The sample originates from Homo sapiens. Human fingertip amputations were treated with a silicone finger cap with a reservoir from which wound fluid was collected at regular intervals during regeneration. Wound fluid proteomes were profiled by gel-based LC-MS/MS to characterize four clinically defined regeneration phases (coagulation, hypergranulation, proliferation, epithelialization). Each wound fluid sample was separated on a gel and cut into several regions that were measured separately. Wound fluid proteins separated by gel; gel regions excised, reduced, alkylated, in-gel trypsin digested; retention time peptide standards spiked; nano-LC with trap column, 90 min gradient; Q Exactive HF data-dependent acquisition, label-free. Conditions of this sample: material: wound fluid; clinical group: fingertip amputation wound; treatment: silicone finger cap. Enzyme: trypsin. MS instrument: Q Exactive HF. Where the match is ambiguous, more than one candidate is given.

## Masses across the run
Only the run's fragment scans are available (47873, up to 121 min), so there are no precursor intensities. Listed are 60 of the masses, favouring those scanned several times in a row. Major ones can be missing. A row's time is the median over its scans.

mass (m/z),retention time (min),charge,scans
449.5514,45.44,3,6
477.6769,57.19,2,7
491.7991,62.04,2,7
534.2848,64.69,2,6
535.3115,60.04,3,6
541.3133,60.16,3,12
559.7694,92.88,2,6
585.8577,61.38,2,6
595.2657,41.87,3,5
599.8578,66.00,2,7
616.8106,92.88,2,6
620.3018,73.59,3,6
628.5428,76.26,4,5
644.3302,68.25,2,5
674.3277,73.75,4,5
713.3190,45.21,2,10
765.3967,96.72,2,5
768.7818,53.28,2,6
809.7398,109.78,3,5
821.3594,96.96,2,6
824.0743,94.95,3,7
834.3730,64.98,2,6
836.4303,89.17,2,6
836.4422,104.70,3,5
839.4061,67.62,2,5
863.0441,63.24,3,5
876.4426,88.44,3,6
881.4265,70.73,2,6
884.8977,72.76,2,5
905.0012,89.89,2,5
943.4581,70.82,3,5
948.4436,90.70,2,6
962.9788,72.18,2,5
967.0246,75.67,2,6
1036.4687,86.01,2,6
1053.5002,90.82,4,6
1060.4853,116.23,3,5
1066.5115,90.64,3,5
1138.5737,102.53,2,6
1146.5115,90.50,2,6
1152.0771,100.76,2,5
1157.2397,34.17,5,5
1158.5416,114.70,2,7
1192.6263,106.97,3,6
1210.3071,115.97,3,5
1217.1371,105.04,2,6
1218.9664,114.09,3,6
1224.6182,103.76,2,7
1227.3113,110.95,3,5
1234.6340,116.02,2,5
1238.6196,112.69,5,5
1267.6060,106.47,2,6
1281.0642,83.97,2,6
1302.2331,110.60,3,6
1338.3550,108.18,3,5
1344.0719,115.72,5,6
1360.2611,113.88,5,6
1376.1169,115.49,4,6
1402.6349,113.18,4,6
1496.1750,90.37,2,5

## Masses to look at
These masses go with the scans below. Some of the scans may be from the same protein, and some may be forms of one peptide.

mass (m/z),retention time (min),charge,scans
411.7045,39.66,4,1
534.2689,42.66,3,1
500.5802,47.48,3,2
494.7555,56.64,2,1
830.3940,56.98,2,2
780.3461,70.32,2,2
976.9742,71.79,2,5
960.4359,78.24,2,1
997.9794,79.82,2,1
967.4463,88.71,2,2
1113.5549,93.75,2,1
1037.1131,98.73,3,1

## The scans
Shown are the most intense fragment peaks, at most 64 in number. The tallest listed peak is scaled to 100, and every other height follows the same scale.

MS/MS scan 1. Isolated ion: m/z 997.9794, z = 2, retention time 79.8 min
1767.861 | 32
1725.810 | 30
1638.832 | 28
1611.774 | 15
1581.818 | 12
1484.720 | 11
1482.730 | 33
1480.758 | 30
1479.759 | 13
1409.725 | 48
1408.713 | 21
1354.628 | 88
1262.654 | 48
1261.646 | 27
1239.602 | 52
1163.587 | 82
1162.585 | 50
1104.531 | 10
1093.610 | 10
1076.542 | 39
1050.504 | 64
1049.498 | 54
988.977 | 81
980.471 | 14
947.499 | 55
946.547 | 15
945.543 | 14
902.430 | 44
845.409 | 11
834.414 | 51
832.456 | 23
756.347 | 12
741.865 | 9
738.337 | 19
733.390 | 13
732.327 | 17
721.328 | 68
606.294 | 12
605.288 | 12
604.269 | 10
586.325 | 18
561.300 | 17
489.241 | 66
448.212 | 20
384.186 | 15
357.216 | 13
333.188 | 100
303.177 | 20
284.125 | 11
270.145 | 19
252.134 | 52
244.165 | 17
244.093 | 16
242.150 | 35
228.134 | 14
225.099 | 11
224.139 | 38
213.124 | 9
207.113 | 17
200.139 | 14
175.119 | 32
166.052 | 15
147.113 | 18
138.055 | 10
Possible identities:
1. (+42.01)-NLNEKDYELLC(+57.02)LDGTR (0.85)
Source protein: Serotransferrin (TF, P02787)
Interpreted peaks:
175.12,y1
333.19,y3
448.21,y4
561.30,y5
721.33,y6
834.41,y7
947.50,y8
1076.54,y9
1239.60,y10
1354.63,y11
1482.73,y12
741.87,y12^2+
1611.77,y13
1725.81,y14
270.15,b2
384.19,b3
756.35,b6
252.13,b2-H2O
738.34,b6-H2O
242.15,a2
988.98,p-H2O^2+
200.14,int. LN-CO
228.13,int. LN
244.09,int. NE

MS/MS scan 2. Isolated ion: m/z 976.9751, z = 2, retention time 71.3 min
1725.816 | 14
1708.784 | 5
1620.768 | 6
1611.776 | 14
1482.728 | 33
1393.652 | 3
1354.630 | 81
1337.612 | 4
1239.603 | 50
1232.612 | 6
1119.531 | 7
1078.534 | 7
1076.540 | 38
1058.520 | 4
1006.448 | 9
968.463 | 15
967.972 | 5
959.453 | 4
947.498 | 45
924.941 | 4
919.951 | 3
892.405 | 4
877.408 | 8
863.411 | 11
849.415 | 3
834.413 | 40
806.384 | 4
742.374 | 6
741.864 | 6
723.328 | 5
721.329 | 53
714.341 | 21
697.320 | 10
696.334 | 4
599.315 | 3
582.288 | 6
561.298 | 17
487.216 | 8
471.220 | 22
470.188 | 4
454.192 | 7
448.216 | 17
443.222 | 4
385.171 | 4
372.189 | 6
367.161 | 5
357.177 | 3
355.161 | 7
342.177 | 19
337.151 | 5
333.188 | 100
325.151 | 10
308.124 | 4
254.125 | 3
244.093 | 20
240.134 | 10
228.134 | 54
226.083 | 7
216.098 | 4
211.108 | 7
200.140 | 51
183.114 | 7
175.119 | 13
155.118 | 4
Compared with scan 1, this peptide measures about 42.01 Da lighter. Recurring here: that scan's y8, y9, y10, y11, y12, y12^2+, y13 and y14. Moved by the same mass: scan 1's b2 to 228.13, b3 to 342.18, b6 to 714.34.
Possible identities:
1. NLNEKDYELLC(+57.02)LDGTR (0.99)
Source protein: Serotransferrin (TF, P02787)
Interpreted peaks:
175.12,y1
333.19,y3
448.22,y4
561.30,y5
721.33,y6
834.41,y7
947.50,y8
1076.54,y9
1239.60,y10
1354.63,y11
1482.73,y12
741.86,y12^2+
1611.78,y13
806.38,y13^2+
1725.82,y14
863.41,y14^2+
919.95,y15^2+
228.13,b2
342.18,b3
471.22,b4
599.32,b5
714.34,b6
877.41,b7
1006.45,b8
1119.53,b9
1232.61,b10
1620.77,b13
1058.52,y9-H2O
1337.61,y11-NH3
1708.78,y14-NH3
211.11,b2-NH3
325.15,b3-NH3
454.19,b4-NH3
582.29,b5-NH3
696.33,b6-H2O
697.32,b6-NH3
200.14,a2
443.22,a4
849.42,a7
967.97,p-H2O^2+
968.46,p-NH3^2+
216.10,int. NE-CO
226.08,int. NE-H2O
244.09,int. NE
357.18,int. LNE
372.19,int. NEK
487.22,int. NEKD

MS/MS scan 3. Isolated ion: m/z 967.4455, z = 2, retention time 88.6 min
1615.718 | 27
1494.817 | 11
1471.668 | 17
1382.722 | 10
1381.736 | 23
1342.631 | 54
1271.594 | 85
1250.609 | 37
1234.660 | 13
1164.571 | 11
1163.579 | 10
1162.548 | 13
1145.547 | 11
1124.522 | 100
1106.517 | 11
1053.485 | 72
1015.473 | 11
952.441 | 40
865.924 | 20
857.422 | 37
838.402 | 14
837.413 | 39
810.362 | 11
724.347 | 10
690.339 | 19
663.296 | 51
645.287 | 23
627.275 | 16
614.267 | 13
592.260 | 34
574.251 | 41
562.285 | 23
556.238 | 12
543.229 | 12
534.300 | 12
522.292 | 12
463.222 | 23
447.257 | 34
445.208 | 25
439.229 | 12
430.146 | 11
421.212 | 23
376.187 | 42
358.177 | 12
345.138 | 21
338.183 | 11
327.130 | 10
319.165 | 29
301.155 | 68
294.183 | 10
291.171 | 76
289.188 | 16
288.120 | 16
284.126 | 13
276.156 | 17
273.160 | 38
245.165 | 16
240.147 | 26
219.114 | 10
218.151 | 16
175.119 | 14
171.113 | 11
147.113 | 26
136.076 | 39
Possible identities:
1. (+42.01)-LYGSEAFATDFQDSAAAK (0.80)
Source protein: Alpha-1-antichymotrypsin (SERPINA3, P01011), if the peptide is right
Interpreted peaks:
147.11,y1
218.15,y2
289.19,y3
447.26,y5
562.29,y6
690.34,y7
837.41,y8
952.44,y9
1053.49,y10
1124.52,y11
1271.59,y12
1342.63,y13
1471.67,y14
1615.72,y16
319.17,b2
376.19,b3
463.22,b4
592.26,b5
663.30,b6
810.36,b7
1106.52,y11-H2O
301.16,b2-H2O
358.18,b3-H2O
445.21,b4-H2O
574.25,b5-H2O
645.29,b6-H2O
291.17,a2
219.11,int. AF
288.12,int. SEA
345.14,int. GSEA
136.08,immonium Y

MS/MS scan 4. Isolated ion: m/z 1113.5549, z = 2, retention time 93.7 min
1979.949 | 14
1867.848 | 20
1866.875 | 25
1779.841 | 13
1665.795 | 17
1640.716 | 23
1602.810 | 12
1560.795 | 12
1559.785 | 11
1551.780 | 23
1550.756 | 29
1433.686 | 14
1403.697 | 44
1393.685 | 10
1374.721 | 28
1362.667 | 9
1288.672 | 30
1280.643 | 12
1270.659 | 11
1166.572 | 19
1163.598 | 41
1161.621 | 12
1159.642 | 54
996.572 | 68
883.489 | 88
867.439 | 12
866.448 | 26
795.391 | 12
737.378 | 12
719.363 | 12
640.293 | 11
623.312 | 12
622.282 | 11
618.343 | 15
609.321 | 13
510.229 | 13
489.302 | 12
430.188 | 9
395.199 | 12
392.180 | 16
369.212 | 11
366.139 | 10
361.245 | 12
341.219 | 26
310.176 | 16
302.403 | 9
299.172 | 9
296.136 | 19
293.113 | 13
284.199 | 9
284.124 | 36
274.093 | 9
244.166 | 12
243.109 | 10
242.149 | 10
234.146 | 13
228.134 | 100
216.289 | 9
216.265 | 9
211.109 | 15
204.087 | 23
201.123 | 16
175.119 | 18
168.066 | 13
Possible identities: unknown

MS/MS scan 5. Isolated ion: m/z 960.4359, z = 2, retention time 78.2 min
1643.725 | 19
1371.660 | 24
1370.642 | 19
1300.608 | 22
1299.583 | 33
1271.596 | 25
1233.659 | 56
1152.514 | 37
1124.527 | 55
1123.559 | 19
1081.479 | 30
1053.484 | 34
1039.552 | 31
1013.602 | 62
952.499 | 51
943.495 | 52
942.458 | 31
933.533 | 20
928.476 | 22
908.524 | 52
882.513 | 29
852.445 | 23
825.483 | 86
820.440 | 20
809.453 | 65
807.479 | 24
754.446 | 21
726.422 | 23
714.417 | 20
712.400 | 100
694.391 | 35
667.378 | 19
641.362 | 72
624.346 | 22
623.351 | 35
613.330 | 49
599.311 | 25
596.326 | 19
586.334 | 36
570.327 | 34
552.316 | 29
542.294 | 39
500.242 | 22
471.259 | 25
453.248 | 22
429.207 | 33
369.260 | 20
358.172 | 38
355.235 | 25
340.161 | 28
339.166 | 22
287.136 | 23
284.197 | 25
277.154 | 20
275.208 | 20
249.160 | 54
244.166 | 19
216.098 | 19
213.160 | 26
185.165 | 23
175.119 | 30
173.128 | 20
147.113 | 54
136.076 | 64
Possible identities:
1. LYGSEAFATDFQDS(+27.99)AAAK (0.20)
2. LYGSEAFAT(+27.99)DFQDSAAAK (0.15)
Source protein: Alpha-1-antichymotrypsin (SERPINA3, P01011), if the peptide is right
Interpreted peaks, taking the likeliest candidate:
147.11,y1
1081.48,y10
1152.51,y11
1299.58,y12
1643.73,y16
277.15,b2
249.16,a2
136.08,immonium Y

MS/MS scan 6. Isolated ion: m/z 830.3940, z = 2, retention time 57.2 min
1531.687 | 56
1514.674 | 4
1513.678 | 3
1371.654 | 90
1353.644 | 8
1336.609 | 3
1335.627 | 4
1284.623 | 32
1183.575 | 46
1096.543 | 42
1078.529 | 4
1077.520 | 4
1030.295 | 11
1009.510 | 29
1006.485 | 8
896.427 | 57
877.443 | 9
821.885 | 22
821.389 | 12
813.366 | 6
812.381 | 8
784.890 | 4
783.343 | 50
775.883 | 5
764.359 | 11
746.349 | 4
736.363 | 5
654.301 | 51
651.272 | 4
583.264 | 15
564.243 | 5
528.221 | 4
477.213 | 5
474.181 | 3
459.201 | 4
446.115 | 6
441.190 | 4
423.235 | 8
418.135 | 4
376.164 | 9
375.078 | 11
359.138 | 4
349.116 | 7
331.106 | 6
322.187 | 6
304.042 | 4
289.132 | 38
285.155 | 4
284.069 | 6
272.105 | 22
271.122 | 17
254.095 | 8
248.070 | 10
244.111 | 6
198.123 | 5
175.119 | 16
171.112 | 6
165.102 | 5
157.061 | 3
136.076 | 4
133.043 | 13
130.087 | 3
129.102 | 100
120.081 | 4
Possible identities:
1. KC(+57.02)STSSLLEAC(+57.02)TFR (0.99)
Source protein: Serotransferrin (TF, P02787)
Interpreted peaks:
175.12,y1
322.19,y2
423.24,y3
583.26,y4
654.30,y5
783.34,y6
896.43,y7
1009.51,y8
1096.54,y9
1183.58,y10
1284.62,y11
1371.65,y12
1531.69,y13
289.13,b2
376.16,b3
477.21,b4
564.24,b5
651.27,b6
764.36,b7
877.44,b8
1006.49,b9
1077.52,b10
1078.53,y9-H2O
1353.64,y12-H2O
1513.68,y13-H2O
271.12,b2-H2O
272.11,b2-NH3
359.14,b3-NH3
459.20,b4-H2O
746.35,b7-H2O
736.36,a7
821.39,p-H2O^2+
821.89,p-NH3^2+
248.07,int. C(+57.02)S
331.11,int. C(+57.02)ST-H2O
349.12,int. C(+57.02)ST
120.08,immonium F
133.04,immonium C(cam)
1514.67,y13-H2O M+1

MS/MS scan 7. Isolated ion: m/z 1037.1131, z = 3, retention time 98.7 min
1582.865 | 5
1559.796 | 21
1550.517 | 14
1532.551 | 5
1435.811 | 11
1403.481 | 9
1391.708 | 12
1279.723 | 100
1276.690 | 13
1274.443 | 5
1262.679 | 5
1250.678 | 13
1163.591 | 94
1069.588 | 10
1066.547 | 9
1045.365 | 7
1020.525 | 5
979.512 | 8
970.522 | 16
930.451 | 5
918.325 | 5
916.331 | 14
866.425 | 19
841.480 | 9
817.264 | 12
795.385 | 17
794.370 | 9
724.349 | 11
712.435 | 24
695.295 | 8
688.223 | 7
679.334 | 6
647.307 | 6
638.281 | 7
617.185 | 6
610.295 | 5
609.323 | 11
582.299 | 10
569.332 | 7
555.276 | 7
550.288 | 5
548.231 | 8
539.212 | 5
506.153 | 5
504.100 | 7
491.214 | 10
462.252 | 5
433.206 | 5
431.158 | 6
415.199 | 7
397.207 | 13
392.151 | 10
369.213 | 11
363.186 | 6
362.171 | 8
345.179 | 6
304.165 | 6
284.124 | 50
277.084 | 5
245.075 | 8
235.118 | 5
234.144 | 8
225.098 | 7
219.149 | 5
Possible identities:
1. DFDFLDVELEDGEGESM(+15.99)DN(+0.98)FNWGVRR selected as M+1 (0.15)
2. DFDFLDVELEDGEGESM(+15.99)DNFN(+0.98)WGVRR selected as M+1 (0.10)
3. DFDFLDVELEDGEGESM(+15.99)DNFNWGVRR selected as M+2 (0.05)
Source protein: Protein furry homolog (FRY, Q5TBA9), if the peptide is right
Interpreted peaks, taking the likeliest candidate:
638.28,b5

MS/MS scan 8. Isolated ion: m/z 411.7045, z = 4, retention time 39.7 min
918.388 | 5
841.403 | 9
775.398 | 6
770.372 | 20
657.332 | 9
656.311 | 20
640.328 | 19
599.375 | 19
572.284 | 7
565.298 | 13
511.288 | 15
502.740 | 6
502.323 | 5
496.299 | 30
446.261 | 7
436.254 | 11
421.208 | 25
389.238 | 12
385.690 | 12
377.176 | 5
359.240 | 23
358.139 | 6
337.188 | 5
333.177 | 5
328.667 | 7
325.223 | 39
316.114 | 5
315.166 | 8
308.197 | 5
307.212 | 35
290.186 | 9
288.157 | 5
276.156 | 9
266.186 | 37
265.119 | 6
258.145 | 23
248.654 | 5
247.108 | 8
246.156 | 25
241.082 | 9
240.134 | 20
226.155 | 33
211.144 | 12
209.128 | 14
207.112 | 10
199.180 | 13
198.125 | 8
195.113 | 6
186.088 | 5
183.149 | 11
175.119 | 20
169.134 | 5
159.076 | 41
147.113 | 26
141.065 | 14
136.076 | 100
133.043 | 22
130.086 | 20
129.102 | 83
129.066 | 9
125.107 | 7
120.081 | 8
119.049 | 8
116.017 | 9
Possible identities:
1. KPVE(+57.02)EYANC(+57.02)HLAR (0.65)
2. KPVEE(+57.02)YANC(+57.02)HLAR (0.10)
Source protein: Serotransferrin (TF, P02787), if the peptide is right
Interpreted peaks, taking the likeliest candidate:
175.12,y1
246.16,y2
359.24,y3
496.30,y4
248.65,y4^2+
328.67,y5^2+
770.37,y6
385.69,y6^2+
841.40,y7
421.21,y7^2+
502.74,y8^2+
226.16,b2
325.22,b3
511.29,b4
640.33,b5
377.18,y6-NH3^2+
209.13,b2-NH3
307.21,b3-H2O
308.20,b3-NH3
186.09,int. AN
316.11,int. E(+57.02)E
133.04,immonium C(cam)
136.08,immonium Y

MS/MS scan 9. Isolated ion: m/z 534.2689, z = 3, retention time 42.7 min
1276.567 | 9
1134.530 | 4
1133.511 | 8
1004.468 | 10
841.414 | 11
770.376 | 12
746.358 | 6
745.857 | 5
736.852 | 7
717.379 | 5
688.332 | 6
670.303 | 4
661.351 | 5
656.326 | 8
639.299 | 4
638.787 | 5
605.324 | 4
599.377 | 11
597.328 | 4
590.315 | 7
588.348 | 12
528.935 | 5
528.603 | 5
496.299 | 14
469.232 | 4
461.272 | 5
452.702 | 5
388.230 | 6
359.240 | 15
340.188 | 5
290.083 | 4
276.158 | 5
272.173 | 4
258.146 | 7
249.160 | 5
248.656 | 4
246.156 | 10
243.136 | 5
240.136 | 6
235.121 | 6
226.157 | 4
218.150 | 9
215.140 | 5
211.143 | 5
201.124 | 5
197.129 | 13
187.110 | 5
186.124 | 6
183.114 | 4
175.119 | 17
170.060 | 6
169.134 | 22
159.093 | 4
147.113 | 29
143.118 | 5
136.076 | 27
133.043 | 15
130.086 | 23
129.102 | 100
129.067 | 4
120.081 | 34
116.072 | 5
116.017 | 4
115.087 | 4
Possible identities:
1. KPVE(+14.02)EYANC(+57.02)HLAR (0.75)
2. KPVEE(+14.02)YANC(+57.02)HLAR (0.15)
Source protein: Serotransferrin (TF, P02787)
Interpreted peaks, taking the likeliest candidate:
175.12,y1
246.16,y2
359.24,y3
496.30,y4
248.66,y4^2+
656.33,y5
770.38,y6
841.41,y7
1004.47,y8
1133.51,y9
1276.57,y10
638.79,y10^2+
688.33,y11^2+
736.85,y12^2+
226.16,b2
597.33,b5
240.14,y4-NH3^2+
639.30,y5-NH3
528.60,p-NH3^3+
340.19,int. PVE(+14.02)
469.23,int. PVE(+14.02)E
133.04,immonium C(cam)
136.08,immonium Y
528.94,p-NH3^3+ M+1

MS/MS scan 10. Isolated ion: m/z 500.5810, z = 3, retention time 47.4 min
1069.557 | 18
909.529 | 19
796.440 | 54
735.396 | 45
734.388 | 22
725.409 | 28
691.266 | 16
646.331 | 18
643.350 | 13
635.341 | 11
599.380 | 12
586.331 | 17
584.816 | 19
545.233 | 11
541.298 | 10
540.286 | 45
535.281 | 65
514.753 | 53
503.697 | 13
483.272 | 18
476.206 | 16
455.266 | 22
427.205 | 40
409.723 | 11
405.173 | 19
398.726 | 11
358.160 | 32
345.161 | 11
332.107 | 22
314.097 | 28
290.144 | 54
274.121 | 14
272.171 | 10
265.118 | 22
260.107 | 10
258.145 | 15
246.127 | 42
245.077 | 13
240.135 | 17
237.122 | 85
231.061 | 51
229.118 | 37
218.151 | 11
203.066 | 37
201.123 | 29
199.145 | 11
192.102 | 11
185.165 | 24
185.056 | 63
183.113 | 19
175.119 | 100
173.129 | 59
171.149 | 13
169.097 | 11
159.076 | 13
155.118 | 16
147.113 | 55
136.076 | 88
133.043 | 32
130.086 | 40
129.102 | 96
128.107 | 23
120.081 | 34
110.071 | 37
Possible identities:
1. DDTVC(+57.02)LAK(+57.02)LHDR (0.90)
Source protein: Serotransferrin (TF, P02787)
Interpreted peaks:
175.12,y1
290.14,y2
427.21,y3
540.29,y4
725.41,y5
796.44,y6
398.73,y6^2+
909.53,y7
455.27,y7^2+
1069.56,y8
535.28,y8^2+
584.82,y9^2+
635.34,y10^2+
231.06,b2
332.11,b3
314.10,b3-H2O
203.07,a2
345.16,int. C(+57.02)LA
110.07,immonium H
133.04,immonium C(cam)

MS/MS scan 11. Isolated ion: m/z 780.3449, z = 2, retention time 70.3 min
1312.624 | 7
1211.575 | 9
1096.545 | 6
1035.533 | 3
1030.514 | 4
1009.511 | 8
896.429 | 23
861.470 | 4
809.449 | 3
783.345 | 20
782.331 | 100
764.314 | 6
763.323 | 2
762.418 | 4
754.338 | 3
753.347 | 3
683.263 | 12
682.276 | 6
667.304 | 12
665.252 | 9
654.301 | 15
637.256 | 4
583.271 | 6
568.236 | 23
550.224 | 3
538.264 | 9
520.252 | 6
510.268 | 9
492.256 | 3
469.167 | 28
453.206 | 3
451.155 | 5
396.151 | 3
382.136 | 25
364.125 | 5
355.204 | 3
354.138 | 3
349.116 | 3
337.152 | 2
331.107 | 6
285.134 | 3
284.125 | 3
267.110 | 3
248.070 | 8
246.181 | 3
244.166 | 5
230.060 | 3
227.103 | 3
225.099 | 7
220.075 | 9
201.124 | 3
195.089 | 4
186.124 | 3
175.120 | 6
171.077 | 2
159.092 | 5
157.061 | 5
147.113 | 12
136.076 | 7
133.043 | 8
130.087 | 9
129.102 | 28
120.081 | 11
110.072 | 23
Compared with scan 6, this peptide measures about 100.10 Da lighter. The peaks in common include that scan's y1, y4, y5, y6, y7, y8 and y9.
Possible identities:
1. C(+57.02)STS(+27.99)SLLEAC(+57.02)TFR (0.90)
Source protein: Serotransferrin (TF, P02787)
Interpreted peaks:
175.12,y1
583.27,y4
654.30,y5
783.35,y6
896.43,y7
1009.51,y8
1096.55,y9
1211.58,y10
1312.62,y11
248.07,b2
349.12,b3
230.06,b2-H2O
331.11,b3-H2O
133.04,a1
220.08,a2
120.08,immonium F

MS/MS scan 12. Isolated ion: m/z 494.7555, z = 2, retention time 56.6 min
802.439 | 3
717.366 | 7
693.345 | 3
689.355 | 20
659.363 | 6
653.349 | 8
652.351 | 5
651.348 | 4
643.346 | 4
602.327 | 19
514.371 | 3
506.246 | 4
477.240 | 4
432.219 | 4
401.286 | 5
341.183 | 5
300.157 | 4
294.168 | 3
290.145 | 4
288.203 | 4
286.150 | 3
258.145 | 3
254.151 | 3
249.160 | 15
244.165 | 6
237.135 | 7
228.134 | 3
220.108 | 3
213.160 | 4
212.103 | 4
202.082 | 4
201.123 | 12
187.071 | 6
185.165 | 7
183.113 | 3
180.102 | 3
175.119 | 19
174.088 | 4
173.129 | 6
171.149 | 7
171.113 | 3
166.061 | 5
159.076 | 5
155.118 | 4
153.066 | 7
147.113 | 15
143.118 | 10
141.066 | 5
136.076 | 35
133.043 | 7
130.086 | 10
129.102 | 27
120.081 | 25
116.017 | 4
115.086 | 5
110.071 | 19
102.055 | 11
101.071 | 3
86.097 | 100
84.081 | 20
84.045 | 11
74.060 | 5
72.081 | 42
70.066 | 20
Possible identities:
1. ADLSGIT(+27.99)GAR (0.90)
Source protein: Alpha-1-antichymotrypsin (SERPINA3, P01011)
Interpreted peaks:
175.12,y1
432.22,y4
602.33,y6
689.36,y7
802.44,y8
187.07,b2
300.16,b3
286.15,y3-NH3
159.08,a2
258.15,int. LSG
86.10,immonium L/I

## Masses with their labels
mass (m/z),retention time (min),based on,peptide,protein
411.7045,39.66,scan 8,KPVE(+57.02)EYANC(+57.02)HLAR (uncertain),"TF, if the peptide is right"
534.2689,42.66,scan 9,KPVE(+14.02)EYANC(+57.02)HLAR (site uncertain),TF
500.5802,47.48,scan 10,DDTVC(+57.02)LAK(+57.02)LHDR,TF
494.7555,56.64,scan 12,ADLSGIT(+27.99)GAR,SERPINA3
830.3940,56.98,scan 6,KC(+57.02)STSSLLEAC(+57.02)TFR,TF
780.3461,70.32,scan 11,C(+57.02)STS(+27.99)SLLEAC(+57.02)TFR,TF
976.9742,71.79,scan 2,NLNEKDYELLC(+57.02)LDGTR,TF
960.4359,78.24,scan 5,LYGSEAFATDFQDS(+27.99)AAAK (only a guess),"SERPINA3, if the peptide is right"
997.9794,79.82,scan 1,(+42.01)-NLNEKDYELLC(+57.02)LDGTR,TF
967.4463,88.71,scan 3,(+42.01)-LYGSEAFATDFQDSAAAK (uncertain),"SERPINA3, if the peptide is right"
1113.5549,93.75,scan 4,not assigned,-
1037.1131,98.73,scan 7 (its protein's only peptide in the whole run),DFDFLDVELEDGEGESM(+15.99)DN(+0.98)FNWGVRR selected as M+1 (only a guess),"FRY, if the peptide is right (rests on one peptide)"

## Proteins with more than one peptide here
- Scans 1, 2, 6, 9, 10 and 11: 5 peptides of Serotransferrin (TF, P02787). These scans cover residues 572-600, 652-663 and 683-696 of its 698 residues. Scan 8 may belong here too.